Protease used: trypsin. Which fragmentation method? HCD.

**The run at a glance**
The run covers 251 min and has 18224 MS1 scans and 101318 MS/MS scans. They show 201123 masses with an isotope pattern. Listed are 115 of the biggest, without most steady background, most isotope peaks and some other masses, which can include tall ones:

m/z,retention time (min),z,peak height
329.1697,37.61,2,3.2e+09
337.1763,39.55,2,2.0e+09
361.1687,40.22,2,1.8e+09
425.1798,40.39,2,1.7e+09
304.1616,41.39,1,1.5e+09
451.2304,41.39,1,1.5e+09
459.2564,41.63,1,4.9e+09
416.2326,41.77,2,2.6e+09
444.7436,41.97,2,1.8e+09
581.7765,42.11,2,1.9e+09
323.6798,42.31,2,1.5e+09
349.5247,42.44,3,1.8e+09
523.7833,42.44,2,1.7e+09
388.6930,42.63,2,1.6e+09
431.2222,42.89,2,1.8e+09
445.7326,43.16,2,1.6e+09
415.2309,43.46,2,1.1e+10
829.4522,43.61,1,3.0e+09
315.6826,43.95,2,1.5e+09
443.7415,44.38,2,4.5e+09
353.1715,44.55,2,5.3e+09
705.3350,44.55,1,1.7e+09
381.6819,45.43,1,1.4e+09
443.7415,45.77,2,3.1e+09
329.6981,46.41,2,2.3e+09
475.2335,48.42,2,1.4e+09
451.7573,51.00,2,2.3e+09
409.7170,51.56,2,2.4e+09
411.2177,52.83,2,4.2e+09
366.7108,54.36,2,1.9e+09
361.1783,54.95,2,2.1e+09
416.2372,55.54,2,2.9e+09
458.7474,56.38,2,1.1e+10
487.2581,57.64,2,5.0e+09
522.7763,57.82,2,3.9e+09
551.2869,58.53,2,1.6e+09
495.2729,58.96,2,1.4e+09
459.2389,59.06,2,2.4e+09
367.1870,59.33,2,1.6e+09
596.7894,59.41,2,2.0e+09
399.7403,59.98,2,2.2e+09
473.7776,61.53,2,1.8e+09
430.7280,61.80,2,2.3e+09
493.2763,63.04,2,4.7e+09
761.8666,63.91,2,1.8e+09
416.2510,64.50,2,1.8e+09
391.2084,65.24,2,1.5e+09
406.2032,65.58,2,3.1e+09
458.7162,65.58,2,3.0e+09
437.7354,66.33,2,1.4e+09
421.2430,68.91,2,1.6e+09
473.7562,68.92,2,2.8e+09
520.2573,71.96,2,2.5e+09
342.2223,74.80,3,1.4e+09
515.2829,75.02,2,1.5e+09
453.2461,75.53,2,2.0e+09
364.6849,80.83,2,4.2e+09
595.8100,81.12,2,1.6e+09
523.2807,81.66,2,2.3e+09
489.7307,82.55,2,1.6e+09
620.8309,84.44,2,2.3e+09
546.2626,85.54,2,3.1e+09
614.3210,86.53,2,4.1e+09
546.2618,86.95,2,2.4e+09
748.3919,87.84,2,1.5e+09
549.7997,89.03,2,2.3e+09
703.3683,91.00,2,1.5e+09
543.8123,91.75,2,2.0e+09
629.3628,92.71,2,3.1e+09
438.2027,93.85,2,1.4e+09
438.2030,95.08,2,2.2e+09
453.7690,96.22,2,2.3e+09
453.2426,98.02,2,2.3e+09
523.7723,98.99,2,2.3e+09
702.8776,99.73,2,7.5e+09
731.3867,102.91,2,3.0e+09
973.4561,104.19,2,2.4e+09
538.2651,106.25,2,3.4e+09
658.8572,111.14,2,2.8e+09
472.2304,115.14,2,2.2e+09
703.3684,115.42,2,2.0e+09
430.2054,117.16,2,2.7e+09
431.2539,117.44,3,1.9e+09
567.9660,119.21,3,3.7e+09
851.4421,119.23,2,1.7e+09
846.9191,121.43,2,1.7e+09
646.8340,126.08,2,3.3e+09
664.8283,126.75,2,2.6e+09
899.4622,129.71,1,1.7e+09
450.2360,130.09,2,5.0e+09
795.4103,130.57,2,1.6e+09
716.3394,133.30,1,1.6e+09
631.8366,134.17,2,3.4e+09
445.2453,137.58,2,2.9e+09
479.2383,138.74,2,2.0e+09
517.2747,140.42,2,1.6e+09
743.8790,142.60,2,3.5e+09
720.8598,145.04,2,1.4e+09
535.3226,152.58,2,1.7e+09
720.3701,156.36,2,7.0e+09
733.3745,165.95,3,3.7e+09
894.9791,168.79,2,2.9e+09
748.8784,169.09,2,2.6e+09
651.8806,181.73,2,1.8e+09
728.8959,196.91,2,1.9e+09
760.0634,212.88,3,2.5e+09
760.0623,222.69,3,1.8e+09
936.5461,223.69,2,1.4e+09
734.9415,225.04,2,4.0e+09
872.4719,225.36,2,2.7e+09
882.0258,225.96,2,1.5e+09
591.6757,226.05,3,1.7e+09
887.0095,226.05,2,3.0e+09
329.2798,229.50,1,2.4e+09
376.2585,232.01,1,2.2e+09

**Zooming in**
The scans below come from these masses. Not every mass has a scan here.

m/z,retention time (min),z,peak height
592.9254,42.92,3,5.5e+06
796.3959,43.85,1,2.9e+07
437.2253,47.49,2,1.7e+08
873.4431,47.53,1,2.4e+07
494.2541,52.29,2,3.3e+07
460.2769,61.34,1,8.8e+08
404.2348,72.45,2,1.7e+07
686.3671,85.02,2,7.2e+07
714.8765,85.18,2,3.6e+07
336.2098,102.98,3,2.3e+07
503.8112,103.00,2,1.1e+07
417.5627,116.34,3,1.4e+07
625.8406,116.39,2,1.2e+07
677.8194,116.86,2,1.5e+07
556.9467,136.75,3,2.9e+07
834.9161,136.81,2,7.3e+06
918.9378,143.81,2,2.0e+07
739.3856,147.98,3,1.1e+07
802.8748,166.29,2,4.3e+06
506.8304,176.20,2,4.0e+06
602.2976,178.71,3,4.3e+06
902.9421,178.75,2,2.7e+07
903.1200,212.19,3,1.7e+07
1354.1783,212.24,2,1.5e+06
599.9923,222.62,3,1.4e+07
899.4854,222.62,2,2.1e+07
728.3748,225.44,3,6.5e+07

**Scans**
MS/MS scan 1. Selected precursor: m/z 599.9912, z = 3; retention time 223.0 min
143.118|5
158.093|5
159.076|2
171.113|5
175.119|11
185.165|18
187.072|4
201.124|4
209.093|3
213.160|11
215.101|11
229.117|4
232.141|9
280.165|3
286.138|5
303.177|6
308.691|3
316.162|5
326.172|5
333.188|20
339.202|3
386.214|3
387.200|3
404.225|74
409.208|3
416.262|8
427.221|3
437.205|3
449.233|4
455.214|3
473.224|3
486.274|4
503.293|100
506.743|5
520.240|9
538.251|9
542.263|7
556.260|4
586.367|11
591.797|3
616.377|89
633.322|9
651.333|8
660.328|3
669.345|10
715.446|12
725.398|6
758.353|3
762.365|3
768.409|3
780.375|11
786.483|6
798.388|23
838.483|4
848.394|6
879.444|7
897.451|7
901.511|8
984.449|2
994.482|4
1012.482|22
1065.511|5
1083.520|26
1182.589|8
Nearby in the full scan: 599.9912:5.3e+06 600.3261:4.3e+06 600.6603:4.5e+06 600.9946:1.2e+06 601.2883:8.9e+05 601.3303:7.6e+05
Ions assigned:
175.119	y1
232.141	y2
333.188	y3
404.225	y4
503.293	y5
616.377	y6
308.691	y6++
715.446	y7
786.483	y8
901.511	y9
326.172	b3
455.214	b4
556.260	b5
669.345	b6
798.388	b7
897.451	b8
1012.482	b9
1083.520	b10
1182.589	b11
158.093	y1-NH3
316.162	y3-NH3
386.214	y4-H2O
387.200	y4-NH3
209.093	b2-H2O
437.205	b4-H2O
538.251	b5-H2O
651.333	b6-H2O
780.375	b7-H2O
879.444	b8-H2O
1065.511	b10-H2O
427.221	a4
143.118	internal AV-CO
159.076	internal TG
171.113	internal AV
185.165	internal VL-CO
187.072	internal DA
201.124	internal VE-CO
213.160	internal VL
215.101	internal VD
229.117	internal VE
286.138	internal VDA
473.224	internal ETLE
Possible peptides:
#1 EPVETLEVDAVLVATGR | 0.99

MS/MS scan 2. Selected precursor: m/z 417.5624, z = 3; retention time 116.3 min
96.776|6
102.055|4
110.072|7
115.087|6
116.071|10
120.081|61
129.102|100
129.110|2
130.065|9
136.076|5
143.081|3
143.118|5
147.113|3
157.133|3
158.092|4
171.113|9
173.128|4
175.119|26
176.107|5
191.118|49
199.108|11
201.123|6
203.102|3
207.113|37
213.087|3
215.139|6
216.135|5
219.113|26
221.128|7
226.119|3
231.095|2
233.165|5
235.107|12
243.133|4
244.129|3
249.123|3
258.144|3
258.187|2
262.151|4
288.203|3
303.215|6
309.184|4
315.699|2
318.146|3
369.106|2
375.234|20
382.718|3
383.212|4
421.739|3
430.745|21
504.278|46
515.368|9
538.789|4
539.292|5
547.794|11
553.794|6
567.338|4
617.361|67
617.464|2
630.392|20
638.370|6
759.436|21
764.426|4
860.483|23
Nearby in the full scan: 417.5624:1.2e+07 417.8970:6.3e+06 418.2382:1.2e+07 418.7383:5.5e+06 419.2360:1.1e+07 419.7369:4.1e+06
Ions assigned:
175.119	y1
303.215	y2
515.368	y4
258.187	y4++
630.392	y5
315.699	y5++
759.436	y6
860.483	y7
430.745	y7++
504.278	y8++
547.794	y9++
244.129	b3
538.789	b10++
158.092	y1-NH3
421.739	y7-H2O++
226.119	b3-H2O
129.102	a2
216.135	a3
207.113	internal SF-CO
221.128	internal FT-CO
235.107	internal SF
249.123	internal FT
102.055	E immonium
120.081	F immonium
539.292	b10++ iso1
Possible peptides:
#1 GVSFTEDVLKR | 0.99

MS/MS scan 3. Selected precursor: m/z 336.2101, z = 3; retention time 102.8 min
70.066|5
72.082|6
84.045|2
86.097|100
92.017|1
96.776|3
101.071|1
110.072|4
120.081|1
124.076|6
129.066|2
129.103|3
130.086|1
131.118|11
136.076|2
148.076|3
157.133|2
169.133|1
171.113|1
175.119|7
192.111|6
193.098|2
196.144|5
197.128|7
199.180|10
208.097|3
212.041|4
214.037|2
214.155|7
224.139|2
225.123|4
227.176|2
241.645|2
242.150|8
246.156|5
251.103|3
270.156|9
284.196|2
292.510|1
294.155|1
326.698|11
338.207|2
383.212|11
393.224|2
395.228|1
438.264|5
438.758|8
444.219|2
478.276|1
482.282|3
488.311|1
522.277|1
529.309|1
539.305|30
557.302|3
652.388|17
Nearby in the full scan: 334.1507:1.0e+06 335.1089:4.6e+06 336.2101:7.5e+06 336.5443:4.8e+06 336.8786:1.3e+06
Ions assigned:
175.119	y1
246.156	y2
383.212	y3
192.111	y3++
482.282	y4
241.645	y4++
539.305	y5
270.156	y5++
652.388	y6
326.698	y6++
242.150	b2
522.277	y5-NH3
438.758	y8-NH3++
224.139	b2-H2O
225.123	b2-NH3
338.207	b3-NH3
214.155	a2
171.113	internal LG
199.180	internal IL-CO
227.176	internal IL
284.196	internal ILG
294.155	internal GVH
72.082	V immonium
84.045	Q-NH3 immonium
86.097	L/I immonium
101.071	Q immonium
110.072	H immonium
Possible peptides:
#1 LQILGVHAR | 0.99

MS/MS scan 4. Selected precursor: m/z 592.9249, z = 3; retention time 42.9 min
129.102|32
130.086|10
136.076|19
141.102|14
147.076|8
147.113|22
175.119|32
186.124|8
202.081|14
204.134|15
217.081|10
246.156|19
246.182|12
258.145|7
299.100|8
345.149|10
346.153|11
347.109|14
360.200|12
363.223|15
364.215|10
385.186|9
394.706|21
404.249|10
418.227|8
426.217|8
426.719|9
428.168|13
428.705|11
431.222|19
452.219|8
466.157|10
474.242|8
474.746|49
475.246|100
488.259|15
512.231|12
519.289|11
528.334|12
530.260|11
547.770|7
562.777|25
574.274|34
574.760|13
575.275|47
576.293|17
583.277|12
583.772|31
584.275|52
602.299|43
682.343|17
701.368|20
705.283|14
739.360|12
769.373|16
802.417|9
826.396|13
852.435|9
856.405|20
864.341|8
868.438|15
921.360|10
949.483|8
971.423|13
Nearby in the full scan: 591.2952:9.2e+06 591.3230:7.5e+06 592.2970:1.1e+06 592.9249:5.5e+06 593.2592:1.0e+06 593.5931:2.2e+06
Ions assigned:
147.113	y1
404.249	y3
682.343	y5
769.373	y6
385.186	y6++
856.405	y7
428.705	y7++
971.423	y8
186.124	b1
705.283	b5
921.360	b7
129.102	y1-H2O
130.086	y1-NH3
258.145	y2-H2O
136.076	Y immonium
Possible peptides:
#1 [Carbamidomethyl]-KQM[Oxidation]DETDSSYDKEK | 0.65
#2 K[Carbamidomethyl]QM[Oxidation]DETDSSYDKEK | 0.20
#3 other | 0.15
The site of the modification is ambiguous.

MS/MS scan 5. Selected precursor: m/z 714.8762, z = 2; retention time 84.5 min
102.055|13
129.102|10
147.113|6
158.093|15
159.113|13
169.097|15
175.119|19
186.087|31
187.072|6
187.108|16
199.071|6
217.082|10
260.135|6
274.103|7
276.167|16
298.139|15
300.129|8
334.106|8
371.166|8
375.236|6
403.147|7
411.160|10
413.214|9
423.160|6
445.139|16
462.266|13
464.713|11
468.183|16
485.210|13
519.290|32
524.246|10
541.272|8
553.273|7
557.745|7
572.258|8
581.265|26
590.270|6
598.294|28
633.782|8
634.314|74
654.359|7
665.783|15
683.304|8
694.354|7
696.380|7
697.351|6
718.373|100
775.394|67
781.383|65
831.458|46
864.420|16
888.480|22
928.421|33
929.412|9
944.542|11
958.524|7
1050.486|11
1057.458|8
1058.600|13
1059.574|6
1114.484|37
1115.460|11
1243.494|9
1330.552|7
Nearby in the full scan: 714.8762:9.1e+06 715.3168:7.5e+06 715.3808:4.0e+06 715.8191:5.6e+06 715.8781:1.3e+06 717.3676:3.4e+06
Ions assigned: no assignments
Possible peptides: unassigned

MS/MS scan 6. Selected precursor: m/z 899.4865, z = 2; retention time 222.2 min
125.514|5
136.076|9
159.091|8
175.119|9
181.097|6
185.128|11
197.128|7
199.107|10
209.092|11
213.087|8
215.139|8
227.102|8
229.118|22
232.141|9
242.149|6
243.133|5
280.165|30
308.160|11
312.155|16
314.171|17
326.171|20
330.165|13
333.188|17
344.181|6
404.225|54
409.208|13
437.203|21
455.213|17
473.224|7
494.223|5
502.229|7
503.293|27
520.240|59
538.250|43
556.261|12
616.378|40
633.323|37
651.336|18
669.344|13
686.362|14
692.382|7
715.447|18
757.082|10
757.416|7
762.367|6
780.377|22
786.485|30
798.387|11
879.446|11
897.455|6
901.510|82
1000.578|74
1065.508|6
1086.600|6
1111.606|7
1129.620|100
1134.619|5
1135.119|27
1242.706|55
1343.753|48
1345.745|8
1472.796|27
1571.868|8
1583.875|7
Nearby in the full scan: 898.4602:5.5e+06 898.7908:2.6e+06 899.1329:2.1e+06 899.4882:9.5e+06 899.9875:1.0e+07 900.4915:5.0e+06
The same neutral mass as scan 1, at another charge. The peaks in common include scan 1's y2, y3, y4, y5, y6, y7, y8 and y9.
Ions assigned:
175.119	y1
232.141	y2
333.188	y3
404.225	y4
503.293	y5
616.378	y6
715.447	y7
786.485	y8
901.510	y9
1000.578	y10
1129.620	y11
1242.706	y12
1343.753	y13
1472.796	y14
1571.868	y15
227.102	b2
326.171	b3
455.213	b4
556.261	b5
669.344	b6
798.387	b7
897.455	b8
1111.606	y11-H2O
209.092	b2-H2O
308.160	b3-H2O
437.203	b4-H2O
538.250	b5-H2O
651.336	b6-H2O
780.377	b7-H2O
879.446	b8-H2O
1065.508	b10-H2O
199.107	a2
197.128	internal PV
215.139	internal TL
229.118	internal VE
243.133	internal LE
312.155	internal VET-H2O
330.165	internal VET
344.181	internal ETL
473.224	internal ETLE
Possible peptides:
#1 EPVETLEVDAVLVATGR | 0.99

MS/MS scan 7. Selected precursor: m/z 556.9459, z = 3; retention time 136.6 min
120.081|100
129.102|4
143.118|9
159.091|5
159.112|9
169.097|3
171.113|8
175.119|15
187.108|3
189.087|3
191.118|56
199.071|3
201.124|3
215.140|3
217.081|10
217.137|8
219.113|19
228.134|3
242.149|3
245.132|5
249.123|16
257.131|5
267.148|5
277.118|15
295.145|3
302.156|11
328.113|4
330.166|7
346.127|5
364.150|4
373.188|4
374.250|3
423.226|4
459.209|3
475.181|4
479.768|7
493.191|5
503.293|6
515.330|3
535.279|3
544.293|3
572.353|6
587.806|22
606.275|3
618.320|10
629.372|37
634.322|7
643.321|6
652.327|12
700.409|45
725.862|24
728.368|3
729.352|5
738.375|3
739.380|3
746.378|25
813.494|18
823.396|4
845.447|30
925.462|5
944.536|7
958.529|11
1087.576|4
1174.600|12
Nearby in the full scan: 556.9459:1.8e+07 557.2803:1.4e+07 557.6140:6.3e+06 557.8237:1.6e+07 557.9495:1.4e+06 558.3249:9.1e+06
Ions assigned:
175.119	y1
374.250	y3
503.293	y4
618.320	y5
746.378	y6
845.447	y7
423.226	y7++
958.529	y8
479.768	y8++
1087.576	y9
544.293	y9++
1174.600	y10
587.806	y10++
652.327	y11++
725.862	y12++
219.113	b2
728.368	y6-H2O
729.352	y6-NH3
535.279	y9-H2O++
643.321	y11-H2O++
191.118	a2
189.087	internal ES-CO
199.071	internal ES-H2O
217.081	internal ES
228.134	internal VQ
249.123	internal FE-CO
267.148	internal FF-CO
277.118	internal FE
295.145	internal FF
330.166	internal SEI
364.150	internal FES
459.209	internal ESEI
493.191	internal FESE
120.081	F immonium
Possible peptides:
#1 AFFESEIVQDEAKR | 0.99

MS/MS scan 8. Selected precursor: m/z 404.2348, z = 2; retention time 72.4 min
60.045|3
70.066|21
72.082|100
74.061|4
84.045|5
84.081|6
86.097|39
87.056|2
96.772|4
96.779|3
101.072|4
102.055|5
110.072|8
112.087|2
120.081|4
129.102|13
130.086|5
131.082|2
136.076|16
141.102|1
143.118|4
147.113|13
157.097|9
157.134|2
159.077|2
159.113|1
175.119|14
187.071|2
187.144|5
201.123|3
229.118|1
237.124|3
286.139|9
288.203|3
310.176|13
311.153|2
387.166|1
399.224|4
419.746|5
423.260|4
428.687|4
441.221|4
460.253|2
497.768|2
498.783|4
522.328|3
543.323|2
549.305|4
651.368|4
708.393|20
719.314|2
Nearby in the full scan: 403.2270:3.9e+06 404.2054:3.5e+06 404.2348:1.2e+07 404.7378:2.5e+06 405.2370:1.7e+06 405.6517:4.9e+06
Ions assigned:
147.113	y1
310.176	y2
423.260	y3
522.328	y4
651.368	y5
708.393	y6
157.097	b2
286.139	b3
130.086	y1-NH3
129.102	a2
159.077	internal GE-CO
187.071	internal GE
201.123	internal EV-CO
229.118	internal EV
399.224	internal GEVI
72.082	V immonium
84.045	E-H2O immonium
84.081	K-NH3 immonium
86.097	L/I immonium
102.055	E immonium
136.076	Y immonium
Possible peptides:
#1 VGEVIYK | 0.99

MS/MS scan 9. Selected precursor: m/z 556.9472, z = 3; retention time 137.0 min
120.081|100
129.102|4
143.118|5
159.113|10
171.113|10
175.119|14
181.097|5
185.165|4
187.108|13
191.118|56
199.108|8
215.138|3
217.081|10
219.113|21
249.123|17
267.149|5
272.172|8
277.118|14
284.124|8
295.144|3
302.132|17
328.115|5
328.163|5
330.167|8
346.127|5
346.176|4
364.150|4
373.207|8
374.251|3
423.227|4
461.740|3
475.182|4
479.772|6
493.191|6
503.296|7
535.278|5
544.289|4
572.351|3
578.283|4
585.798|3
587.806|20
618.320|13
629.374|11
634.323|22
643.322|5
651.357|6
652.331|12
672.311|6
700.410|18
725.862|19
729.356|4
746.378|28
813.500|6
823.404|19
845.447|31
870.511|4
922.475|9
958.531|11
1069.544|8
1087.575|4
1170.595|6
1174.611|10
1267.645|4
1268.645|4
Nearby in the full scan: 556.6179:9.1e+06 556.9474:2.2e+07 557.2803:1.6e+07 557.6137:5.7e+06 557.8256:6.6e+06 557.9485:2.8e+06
Same precursor as scan 7 and at about the same time. Recurring here: scan 7's y8, y8++, y9, y9++, y10, y10++, y11++ and y12++.
Ions assigned:
175.119	y1
374.251	y3
503.296	y4
618.320	y5
746.378	y6
845.447	y7
423.227	y7++
958.531	y8
479.772	y8++
1087.575	y9
544.289	y9++
1174.611	y10
587.806	y10++
652.331	y11++
725.862	y12++
219.113	b2
729.356	y6-NH3
643.322	y11-H2O++
191.118	a2
217.081	internal ES
249.123	internal FE-CO
267.149	internal FF-CO
277.118	internal FE
295.144	internal FF
328.115	internal ESE-H2O
330.167	internal SEI
346.127	internal ESE
364.150	internal FES
493.191	internal FESE
120.081	F immonium
Possible peptides:
#1 AFFESEIVQDEAKR | 0.99

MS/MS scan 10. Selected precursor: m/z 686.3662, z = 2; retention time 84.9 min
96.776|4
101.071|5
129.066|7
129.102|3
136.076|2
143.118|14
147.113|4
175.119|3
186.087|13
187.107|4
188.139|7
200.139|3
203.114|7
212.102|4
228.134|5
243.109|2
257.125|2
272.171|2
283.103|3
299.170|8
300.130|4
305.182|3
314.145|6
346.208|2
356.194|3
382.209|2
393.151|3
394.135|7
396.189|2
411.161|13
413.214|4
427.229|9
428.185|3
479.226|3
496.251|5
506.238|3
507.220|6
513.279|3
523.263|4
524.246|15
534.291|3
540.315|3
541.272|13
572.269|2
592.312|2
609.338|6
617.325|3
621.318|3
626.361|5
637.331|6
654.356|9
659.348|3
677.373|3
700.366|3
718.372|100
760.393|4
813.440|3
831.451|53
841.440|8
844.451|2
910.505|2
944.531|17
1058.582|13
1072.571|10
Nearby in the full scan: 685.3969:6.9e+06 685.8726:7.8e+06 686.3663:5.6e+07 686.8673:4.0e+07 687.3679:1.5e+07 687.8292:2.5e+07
Ions assigned:
147.113	y1
346.208	y4
534.291	y6
621.318	y7
718.372	y8
831.451	y9
944.531	y10
1058.582	y11
129.066	b2
186.087	b3
314.145	b4
428.185	b5
541.272	b6
654.356	b7
129.102	y1-H2O
200.139	y2-H2O
700.366	y8-H2O
813.440	y9-H2O
411.161	b5-NH3
523.263	b6-H2O
524.246	b6-NH3
637.331	b7-NH3
101.071	a2
513.279	a6
626.361	a7
228.134	internal NI
243.109	internal QN
257.125	internal AGQ
300.130	internal GQN
356.194	internal QNI
413.214	internal GQNI
Possible peptides:
#1 GAGQNIIPSSTGAAK | 0.99

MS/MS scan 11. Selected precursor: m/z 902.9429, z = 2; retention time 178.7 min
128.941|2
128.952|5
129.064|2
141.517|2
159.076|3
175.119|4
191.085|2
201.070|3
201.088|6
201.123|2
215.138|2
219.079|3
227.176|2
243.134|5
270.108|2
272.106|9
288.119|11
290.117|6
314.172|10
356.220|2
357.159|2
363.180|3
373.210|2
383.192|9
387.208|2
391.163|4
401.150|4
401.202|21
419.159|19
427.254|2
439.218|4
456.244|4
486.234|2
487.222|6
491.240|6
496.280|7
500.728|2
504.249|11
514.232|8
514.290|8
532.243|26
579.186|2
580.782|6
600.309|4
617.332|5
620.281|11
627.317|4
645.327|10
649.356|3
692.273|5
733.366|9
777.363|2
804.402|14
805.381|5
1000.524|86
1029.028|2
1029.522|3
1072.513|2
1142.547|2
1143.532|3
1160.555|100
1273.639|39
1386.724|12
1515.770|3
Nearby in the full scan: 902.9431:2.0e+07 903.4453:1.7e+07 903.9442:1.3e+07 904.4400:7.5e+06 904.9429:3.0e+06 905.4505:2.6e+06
Ions assigned:
175.119	y1
363.180	y3
491.240	y4
620.281	y5
733.366	y6
804.402	y7
1000.524	y9
1160.555	y10
580.782	y10++
1273.639	y11
1386.724	y12
1515.770	y13
219.079	b2
290.117	b3
419.159	b4
532.243	b5
645.327	b6
1072.513	b10
1142.547	y10-H2O
1143.532	y10-NH3
201.070	b2-H2O
272.106	b3-H2O
401.150	b4-H2O
514.232	b5-H2O
627.317	b6-H2O
191.085	a2
391.163	a4
504.249	a5
617.332	a6
159.076	internal SA
201.088	internal AE
215.138	internal EL-CO
227.176	internal LI
243.134	internal EL
270.108	internal SAE-H2O
288.119	internal SAE
314.172	internal AEL
356.220	internal ELI
357.159	internal C[Carbamidomethyl]PV
387.208	internal LIC[Carbamidomethyl]
401.202	internal SAEL
427.254	internal AELI
Possible peptides:
#1 MSAELIC[Carbamidomethyl]PVAIEQGMR | 0.98

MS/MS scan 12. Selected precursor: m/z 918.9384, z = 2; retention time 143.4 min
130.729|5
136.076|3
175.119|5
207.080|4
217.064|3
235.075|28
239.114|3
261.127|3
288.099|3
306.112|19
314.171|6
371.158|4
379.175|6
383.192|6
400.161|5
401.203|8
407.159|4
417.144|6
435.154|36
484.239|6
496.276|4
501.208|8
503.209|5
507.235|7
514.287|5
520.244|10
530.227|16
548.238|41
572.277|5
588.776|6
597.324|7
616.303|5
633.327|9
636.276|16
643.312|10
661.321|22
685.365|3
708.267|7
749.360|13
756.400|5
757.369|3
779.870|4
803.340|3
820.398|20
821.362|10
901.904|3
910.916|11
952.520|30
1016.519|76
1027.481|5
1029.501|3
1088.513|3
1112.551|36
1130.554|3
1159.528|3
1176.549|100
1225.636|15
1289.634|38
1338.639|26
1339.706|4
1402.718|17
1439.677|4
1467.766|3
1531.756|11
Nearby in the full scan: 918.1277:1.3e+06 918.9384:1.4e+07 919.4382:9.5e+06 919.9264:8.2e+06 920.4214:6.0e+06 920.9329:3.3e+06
Ions assigned:
175.119	y1
379.175	y3
507.235	y4
636.276	y5
749.360	y6
820.398	y7
1016.519	y9
1176.549	y10
588.776	y10++
1289.634	y11
1402.718	y12
1531.756	y13
235.075	b2
306.112	b3
435.154	b4
548.238	b5
661.321	b6
1088.513	b10
572.277	y5-CH4SO
685.365	y6-CH4SO
756.400	y7-CH4SO
952.520	y9-CH4SO
1112.551	y10-CH4SO
1159.528	y10-NH3
1225.636	y11-CH4SO
1467.766	y13-CH4SO
217.064	b2-H2O
288.099	b3-H2O
371.158	b4-CH4SO
417.144	b4-H2O
484.239	b5-CH4SO
530.227	b5-H2O
597.324	b6-CH4SO
643.312	b6-H2O
803.340	b7-H2O
207.080	a2
407.159	a4
520.244	a5
633.327	a6
314.171	internal AEL
401.203	internal SAEL
Possible peptides:
#1 M[Oxidation]SAELIC[Carbamidomethyl]PVAIEQGM[Oxidation]R | 0.99

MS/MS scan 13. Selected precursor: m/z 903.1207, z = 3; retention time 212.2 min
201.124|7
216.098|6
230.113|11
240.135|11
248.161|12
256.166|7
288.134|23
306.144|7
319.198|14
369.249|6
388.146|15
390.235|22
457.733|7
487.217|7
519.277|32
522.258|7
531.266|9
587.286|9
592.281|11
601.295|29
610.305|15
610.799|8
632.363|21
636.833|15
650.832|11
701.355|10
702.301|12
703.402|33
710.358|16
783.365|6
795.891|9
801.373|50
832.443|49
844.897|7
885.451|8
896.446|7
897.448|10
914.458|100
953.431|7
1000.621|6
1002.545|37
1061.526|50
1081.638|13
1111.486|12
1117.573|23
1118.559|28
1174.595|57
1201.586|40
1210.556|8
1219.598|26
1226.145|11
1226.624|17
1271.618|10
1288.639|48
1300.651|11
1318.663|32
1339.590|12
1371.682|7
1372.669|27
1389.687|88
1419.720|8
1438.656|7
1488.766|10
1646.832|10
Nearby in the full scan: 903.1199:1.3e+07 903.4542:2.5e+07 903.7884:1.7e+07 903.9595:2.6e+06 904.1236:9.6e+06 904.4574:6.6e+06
Ions assigned:
248.161	y2
319.198	y3
390.235	y4
519.277	y5
632.363	y6
703.402	y7
832.443	y8
1002.545	y10
1117.573	y11
1174.595	y12
1288.639	y13
1389.687	y14
1488.766	y15
1646.832	y17
897.448	y18++
702.301	b7
801.373	b8
914.458	b9
457.733	b9++
1061.526	b10
531.266	b10++
1118.559	b11
1219.598	b12
610.305	b12++
1318.663	b13
1419.720	b14
710.358	b14++
795.891	b16++
1271.618	y13-NH3
1371.682	y14-H2O
1372.669	y14-NH3
240.135	b2-NH3
783.365	b8-H2O
896.446	b9-H2O
522.258	b10-H2O++
1201.586	b12-H2O
601.295	b12-H2O++
1300.651	b13-H2O
650.832	b13-H2O++
701.355	b14-H2O++
844.897	b17-NH3++
201.124	internal TV
216.098	internal TN
230.113	internal QT
288.134	internal FGT-H2O
306.144	internal FGT
388.146	internal TNGD
Possible peptides:
#1 KQTGGDDVLFGTVTNGDVAEAIEAATK | 0.99

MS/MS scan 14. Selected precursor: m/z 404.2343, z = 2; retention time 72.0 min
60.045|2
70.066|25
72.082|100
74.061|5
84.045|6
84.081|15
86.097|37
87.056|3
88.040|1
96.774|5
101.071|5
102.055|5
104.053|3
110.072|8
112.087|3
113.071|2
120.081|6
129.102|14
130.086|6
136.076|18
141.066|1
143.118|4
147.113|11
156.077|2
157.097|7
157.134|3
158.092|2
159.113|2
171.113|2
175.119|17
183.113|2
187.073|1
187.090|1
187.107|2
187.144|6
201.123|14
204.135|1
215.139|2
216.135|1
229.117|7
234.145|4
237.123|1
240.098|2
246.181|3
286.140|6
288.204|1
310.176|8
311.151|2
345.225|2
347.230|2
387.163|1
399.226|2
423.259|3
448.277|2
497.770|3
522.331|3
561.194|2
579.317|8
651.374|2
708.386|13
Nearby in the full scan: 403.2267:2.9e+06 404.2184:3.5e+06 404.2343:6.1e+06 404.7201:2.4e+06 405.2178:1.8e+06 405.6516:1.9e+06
Same precursor as scan 8 and at about the same time. Shared peaks include scan 8's b2, b3, y1, y2, y3, y4, y5 and y6.
Ions assigned:
147.113	y1
310.176	y2
423.259	y3
522.331	y4
651.374	y5
708.386	y6
157.097	b2
286.140	b3
130.086	y1-NH3
129.102	a2
187.073	internal GE
201.123	internal EV-CO
229.117	internal EV
399.226	internal GEVI
72.082	V immonium
84.045	E-H2O immonium
84.081	K-NH3 immonium
86.097	L/I immonium
102.055	E immonium
136.076	Y immonium
Possible peptides:
#1 VGEVIYK | 0.99

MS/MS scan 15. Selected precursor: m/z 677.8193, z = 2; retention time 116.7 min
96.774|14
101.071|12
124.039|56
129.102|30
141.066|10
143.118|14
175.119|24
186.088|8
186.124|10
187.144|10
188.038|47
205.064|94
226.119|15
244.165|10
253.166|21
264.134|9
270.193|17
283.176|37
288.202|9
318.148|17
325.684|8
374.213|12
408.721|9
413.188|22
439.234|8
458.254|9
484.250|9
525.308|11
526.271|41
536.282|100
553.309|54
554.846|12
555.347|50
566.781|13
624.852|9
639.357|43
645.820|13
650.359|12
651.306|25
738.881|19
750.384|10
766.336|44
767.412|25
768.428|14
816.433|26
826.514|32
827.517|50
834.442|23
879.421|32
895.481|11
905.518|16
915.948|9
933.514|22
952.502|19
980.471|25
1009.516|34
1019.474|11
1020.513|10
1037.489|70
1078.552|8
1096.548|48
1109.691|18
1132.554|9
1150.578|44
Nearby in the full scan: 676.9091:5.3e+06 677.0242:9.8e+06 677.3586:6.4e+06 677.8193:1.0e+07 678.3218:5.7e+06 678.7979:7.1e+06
Ions assigned:
175.119	y1
439.234	y3
536.282	y4
651.306	y5
766.336	y6
879.421	y7
980.471	y8
1037.489	y9
1150.578	y10
205.064	b2
318.148	b3
1019.474	y9-H2O
1132.554	y10-H2O
566.781	y10-H2O++
141.066	b2-CH4SO
645.820	precursor-CH4SO++
Possible peptides:
#1 GM[Oxidation]LGTLDDPYTR | 0.99

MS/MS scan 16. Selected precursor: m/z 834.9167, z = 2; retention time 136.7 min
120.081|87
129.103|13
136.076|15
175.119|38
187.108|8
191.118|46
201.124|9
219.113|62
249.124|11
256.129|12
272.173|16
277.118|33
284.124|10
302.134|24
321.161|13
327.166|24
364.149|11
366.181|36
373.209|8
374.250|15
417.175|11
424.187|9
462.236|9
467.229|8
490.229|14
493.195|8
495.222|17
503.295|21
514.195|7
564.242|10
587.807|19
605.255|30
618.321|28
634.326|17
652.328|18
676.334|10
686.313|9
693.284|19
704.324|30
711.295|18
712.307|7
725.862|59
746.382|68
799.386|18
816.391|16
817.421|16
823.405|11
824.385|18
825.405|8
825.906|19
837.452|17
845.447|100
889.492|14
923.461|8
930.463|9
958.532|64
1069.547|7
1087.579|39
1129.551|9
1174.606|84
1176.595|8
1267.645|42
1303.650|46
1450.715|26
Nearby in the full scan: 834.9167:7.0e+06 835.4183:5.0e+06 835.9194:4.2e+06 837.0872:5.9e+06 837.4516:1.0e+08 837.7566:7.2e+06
The same neutral mass as scan 9, at another charge and at about the same time. Shared peaks include that scan's y6, y7, y8, y9, y10, y10++, y11++ and y12++.
Ions assigned:
175.119	y1
374.250	y3
503.295	y4
618.321	y5
746.382	y6
845.447	y7
958.532	y8
1087.579	y9
1174.606	y10
587.807	y10++
1303.650	y11
652.328	y11++
1450.715	y12
725.862	y12++
219.113	b2
366.181	b3
495.222	b4
711.295	b6
824.385	b7
564.242	b5-H2O
693.284	b6-H2O
191.118	a2
467.229	a4
825.906	precursor-H2O++
249.124	internal FE-CO
277.118	internal FE
364.149	internal FES
424.187	internal FFE
493.195	internal FESE
120.081	F immonium
Possible peptides:
#1 AFFESEIVQDEAKR | 0.99

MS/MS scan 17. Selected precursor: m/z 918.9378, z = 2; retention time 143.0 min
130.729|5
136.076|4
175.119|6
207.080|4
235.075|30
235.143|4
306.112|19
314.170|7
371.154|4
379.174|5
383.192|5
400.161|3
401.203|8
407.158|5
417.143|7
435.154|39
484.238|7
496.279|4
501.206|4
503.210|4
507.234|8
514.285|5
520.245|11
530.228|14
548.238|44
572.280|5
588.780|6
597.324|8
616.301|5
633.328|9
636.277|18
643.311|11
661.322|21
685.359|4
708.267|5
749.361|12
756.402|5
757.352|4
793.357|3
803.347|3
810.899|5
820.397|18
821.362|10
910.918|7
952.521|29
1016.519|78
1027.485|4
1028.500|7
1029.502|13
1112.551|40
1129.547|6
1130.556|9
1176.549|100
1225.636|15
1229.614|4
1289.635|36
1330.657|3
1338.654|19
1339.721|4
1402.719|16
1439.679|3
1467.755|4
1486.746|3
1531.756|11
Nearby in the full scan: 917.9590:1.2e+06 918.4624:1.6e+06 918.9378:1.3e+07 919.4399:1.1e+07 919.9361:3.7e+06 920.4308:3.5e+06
The same precursor as scan 12 and at about the same time. The peaks in common include that scan's y6, y7, y9, y10, y10++, y11, y12 and y13.
Ions assigned:
175.119	y1
379.174	y3
507.234	y4
636.277	y5
749.361	y6
820.397	y7
1016.519	y9
1176.549	y10
588.780	y10++
1289.635	y11
1402.719	y12
1531.756	y13
235.075	b2
306.112	b3
435.154	b4
548.238	b5
661.322	b6
572.280	y5-CH4SO
685.359	y6-CH4SO
756.402	y7-CH4SO
952.521	y9-CH4SO
1112.551	y10-CH4SO
1225.636	y11-CH4SO
1467.755	y13-CH4SO
371.154	b4-CH4SO
417.143	b4-H2O
484.238	b5-CH4SO
530.228	b5-H2O
597.324	b6-CH4SO
643.311	b6-H2O
757.352	b7-CH4SO
803.347	b7-H2O
207.080	a2
407.158	a4
520.245	a5
633.328	a6
314.170	internal AEL
401.203	internal SAEL
Possible peptides:
#1 M[Oxidation]SAELIC[Carbamidomethyl]PVAIEQGM[Oxidation]R | 0.99

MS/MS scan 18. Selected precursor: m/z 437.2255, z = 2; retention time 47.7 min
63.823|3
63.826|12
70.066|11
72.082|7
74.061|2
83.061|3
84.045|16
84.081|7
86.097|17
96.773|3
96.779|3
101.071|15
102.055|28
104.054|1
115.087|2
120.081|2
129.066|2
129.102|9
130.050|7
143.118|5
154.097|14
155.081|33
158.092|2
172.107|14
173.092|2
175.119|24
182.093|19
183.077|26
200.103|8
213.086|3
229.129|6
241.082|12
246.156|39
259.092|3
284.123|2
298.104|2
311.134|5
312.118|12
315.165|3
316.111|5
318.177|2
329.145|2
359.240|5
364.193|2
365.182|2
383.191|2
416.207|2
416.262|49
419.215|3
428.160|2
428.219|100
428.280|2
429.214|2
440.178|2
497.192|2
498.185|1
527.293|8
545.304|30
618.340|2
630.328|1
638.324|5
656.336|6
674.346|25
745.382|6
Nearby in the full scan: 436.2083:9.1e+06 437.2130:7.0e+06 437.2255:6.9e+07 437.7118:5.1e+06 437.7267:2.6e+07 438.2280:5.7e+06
Ions assigned:
175.119	y1
246.156	y2
359.240	y3
416.262	y4
545.304	y5
674.346	y6
745.382	y7
200.103	b2
329.145	b3
158.092	y1-NH3
229.129	y2-NH3
527.293	y5-H2O
656.336	y6-H2O
364.193	y7-H2O++
182.093	b2-H2O
183.077	b2-NH3
311.134	b3-H2O
312.118	b3-NH3
440.178	b4-H2O
498.185	b5-NH3
101.071	a1
172.107	a2
428.219	precursor-H2O++
241.082	internal EE-H2O
259.092	internal EE
298.104	internal EEG-H2O
316.111	internal EEG
84.045	E-H2O immonium
86.097	L/I immonium
102.055	E immonium
Possible peptides:
#1 QAEEGIAR | 0.99

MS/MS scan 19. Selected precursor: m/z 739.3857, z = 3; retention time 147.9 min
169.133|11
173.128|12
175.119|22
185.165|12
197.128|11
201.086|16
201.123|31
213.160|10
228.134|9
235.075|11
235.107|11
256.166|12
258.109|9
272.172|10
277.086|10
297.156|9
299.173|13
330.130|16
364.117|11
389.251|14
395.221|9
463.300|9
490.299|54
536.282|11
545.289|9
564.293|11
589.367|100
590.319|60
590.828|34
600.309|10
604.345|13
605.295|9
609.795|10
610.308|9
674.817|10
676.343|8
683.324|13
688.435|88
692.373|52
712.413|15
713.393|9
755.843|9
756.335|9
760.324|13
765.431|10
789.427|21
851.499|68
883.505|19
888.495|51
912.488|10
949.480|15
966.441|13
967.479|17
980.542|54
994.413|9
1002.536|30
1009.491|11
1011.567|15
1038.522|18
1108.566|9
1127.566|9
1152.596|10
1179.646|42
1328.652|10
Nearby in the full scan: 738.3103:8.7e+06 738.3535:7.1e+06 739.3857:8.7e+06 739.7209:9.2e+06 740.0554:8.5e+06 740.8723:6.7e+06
Ions assigned:
175.119	y1
389.251	y3
213.160	b2
463.300	b4
692.373	b6
789.427	b7
395.221	b7++
888.495	b8
1002.536	b9
545.289	b10++
536.282	b10-H2O++
185.165	a2
Possible peptides:
#1 VLLHNDPVNSMEYVVNTLR with an M+3 precursor | 0.75
#2 VLLHNDPVNSMEYVVN[Deamidated]TLR with an M+2 precursor | 0.20
Deamidation and a 13C precursor both add about 1 Da.

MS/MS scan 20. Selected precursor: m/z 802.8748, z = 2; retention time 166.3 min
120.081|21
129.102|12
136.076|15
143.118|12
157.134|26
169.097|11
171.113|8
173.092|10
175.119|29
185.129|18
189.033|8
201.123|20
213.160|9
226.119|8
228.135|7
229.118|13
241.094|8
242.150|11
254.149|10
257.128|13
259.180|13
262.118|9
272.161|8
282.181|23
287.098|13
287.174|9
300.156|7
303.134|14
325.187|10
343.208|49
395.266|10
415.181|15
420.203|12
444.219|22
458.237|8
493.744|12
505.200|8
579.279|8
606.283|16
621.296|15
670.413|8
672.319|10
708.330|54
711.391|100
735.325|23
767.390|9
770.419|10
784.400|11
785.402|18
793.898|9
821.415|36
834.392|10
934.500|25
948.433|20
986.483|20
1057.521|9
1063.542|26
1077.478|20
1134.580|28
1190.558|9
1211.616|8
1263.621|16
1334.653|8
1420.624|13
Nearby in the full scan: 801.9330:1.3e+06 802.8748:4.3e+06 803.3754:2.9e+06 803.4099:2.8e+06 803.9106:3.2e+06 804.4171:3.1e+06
Ions assigned:
175.119	y1
420.203	y3
606.283	y4
735.325	y5
834.392	y6
1077.478	y8
1190.558	y9
1420.624	y11
185.129	b2
300.156	b3
415.181	b4
157.134	a2
272.161	a3
Possible peptides:
#1 AIDDLQDVEWM[Carbamidomethyl]GR | 0.75
#2 other | 0.25

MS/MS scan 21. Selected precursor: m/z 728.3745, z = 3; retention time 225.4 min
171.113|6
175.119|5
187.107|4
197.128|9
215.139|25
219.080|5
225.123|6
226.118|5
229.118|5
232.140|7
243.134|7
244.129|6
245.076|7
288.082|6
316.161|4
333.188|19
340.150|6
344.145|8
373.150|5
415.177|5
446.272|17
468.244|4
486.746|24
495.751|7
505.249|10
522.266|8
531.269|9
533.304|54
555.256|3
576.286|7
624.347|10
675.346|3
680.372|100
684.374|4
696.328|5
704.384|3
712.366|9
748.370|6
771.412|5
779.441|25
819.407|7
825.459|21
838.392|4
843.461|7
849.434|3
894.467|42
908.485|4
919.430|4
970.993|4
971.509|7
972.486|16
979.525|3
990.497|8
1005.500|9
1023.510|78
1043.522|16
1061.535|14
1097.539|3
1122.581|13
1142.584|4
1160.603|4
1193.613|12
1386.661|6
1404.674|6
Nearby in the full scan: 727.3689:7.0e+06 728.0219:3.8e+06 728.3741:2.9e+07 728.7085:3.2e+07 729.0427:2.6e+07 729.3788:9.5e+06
Ions assigned:
175.119	y1
232.140	y2
333.188	y3
446.272	y4
533.304	y5
680.372	y6
779.441	y7
894.467	y8
1023.510	y9
1122.581	y10
1193.613	y11
849.434	y15++
970.993	y17++
243.134	b2
843.461	b7
990.497	b8
495.751	b8++
1061.535	b9
531.269	b9++
1160.603	b10
1404.674	b12
316.161	y3-NH3
1005.500	y9-H2O
225.123	b2-H2O
340.150	b3-H2O
468.244	b4-H2O
712.366	b6-H2O
972.486	b8-H2O
486.746	b8-H2O++
1043.522	b9-H2O
522.266	b9-H2O++
1142.584	b10-H2O
1386.661	b12-H2O
215.139	a2
171.113	internal AV
219.080	internal M[Oxidation]A
229.118	internal ID
244.129	internal DK
245.076	internal ED
344.145	internal VED
505.249	internal PFLM[Oxidation]
576.286	internal PFLM[Oxidation]A
Possible peptides:
#1 EIDKPFLM[Oxidation]AVEDVFSITGR | 0.99

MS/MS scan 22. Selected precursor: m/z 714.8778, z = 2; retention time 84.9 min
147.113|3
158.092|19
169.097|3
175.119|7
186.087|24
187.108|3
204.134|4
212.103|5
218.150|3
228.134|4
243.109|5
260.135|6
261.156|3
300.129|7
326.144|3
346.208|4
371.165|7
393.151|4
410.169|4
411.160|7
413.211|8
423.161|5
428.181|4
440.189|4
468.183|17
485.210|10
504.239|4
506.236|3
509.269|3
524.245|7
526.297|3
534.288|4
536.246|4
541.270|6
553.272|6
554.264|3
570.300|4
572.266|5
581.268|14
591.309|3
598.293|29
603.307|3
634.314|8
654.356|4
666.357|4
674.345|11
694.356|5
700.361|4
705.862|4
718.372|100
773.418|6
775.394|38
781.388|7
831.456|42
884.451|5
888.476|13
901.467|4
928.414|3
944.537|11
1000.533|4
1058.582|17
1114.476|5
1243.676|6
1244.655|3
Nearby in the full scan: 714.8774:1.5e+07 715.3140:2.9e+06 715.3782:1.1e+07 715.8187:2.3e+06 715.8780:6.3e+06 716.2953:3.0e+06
Relative to scan 10, the neutral mass is about 57.02 Da heavier. The peaks in common include scan 10's y1, y4, y6, y8, y9, y10 and y11. Moved by the same mass: that scan's b2 to 186.087, b3 to 243.109, b4 to 371.165, b5 to 485.210, b6 to 598.293.
Ions assigned:
147.113	y1
218.150	y2
346.208	y4
534.288	y6
718.372	y8
831.456	y9
944.537	y10
1058.582	y11
186.087	b2
243.109	b3
371.165	b4
485.210	b5
598.293	b6
603.307	y7-H2O
700.361	y8-H2O
468.183	b5-NH3
581.268	b6-NH3
694.356	b7-NH3
158.092	a2
570.300	a6
228.134	internal NI
300.129	internal GQN
413.211	internal GQNI
Possible peptides:
#1 [Carbamidomethyl]-GAGQNIIPSSTGAAK | 0.65
#2 other | 0.35

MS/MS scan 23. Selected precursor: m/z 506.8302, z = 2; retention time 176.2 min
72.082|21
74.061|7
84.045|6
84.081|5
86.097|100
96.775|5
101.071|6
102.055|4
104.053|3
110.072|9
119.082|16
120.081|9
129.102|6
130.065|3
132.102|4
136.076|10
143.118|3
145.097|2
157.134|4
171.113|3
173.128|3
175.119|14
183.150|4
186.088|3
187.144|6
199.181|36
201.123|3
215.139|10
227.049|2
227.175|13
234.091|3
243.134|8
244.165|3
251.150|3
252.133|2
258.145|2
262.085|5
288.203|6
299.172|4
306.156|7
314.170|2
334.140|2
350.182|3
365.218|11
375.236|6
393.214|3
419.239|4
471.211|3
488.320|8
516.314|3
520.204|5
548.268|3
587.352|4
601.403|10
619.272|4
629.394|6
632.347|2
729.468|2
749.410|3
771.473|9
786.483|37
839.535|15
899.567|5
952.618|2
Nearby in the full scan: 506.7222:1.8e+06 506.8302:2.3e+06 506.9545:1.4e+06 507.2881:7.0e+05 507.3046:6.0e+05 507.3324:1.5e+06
Ions assigned:
175.119	y1
288.203	y2
375.236	y3
488.320	y4
601.403	y5
729.468	y6
786.483	y7
899.567	y8
227.175	b2
199.181	a2
143.118	internal LG-CO
171.113	internal LG
173.128	internal LS-CO
186.088	internal GQ
201.123	internal LS
299.172	internal LGQ
84.045	Q-NH3 immonium
86.097	L/I immonium
101.071	Q immonium
Possible peptides:
#1 LLGQLLSLR | 0.99

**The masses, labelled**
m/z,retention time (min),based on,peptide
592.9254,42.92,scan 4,[Carbamidomethyl]-KQM[Oxidation]DETDSSYDKEK (site uncertain)
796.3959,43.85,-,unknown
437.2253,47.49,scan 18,QAEEGIAR
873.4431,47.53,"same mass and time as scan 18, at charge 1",QAEEGIAR
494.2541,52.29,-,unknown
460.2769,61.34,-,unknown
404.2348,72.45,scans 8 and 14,VGEVIYK
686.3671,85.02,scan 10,GAGQNIIPSSTGAAK
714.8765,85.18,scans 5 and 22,[Carbamidomethyl]-GAGQNIIPSSTGAAK (uncertain)
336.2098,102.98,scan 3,LQILGVHAR
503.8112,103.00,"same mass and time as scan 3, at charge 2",LQILGVHAR
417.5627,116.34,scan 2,GVSFTEDVLKR
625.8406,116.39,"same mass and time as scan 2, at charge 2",GVSFTEDVLKR
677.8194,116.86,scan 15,GM[Oxidation]LGTLDDPYTR
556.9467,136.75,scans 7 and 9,AFFESEIVQDEAKR
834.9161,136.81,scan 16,AFFESEIVQDEAKR
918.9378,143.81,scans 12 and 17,M[Oxidation]SAELIC[Carbamidomethyl]PVAIEQGM[Oxidation]R
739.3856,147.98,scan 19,VLLHNDPVNSMEYVVNTLR with an M+3 precursor (uncertain)
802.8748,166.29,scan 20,AIDDLQDVEWM[Carbamidomethyl]GR (uncertain)
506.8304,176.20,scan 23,LLGQLLSLR
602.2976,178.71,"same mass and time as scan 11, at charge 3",MSAELIC[Carbamidomethyl]PVAIEQGMR
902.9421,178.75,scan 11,MSAELIC[Carbamidomethyl]PVAIEQGMR
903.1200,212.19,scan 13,KQTGGDDVLFGTVTNGDVAEAIEAATK
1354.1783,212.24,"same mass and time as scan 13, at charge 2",KQTGGDDVLFGTVTNGDVAEAIEAATK
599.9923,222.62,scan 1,EPVETLEVDAVLVATGR
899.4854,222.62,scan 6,EPVETLEVDAVLVATGR
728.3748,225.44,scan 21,EIDKPFLM[Oxidation]AVEDVFSITGR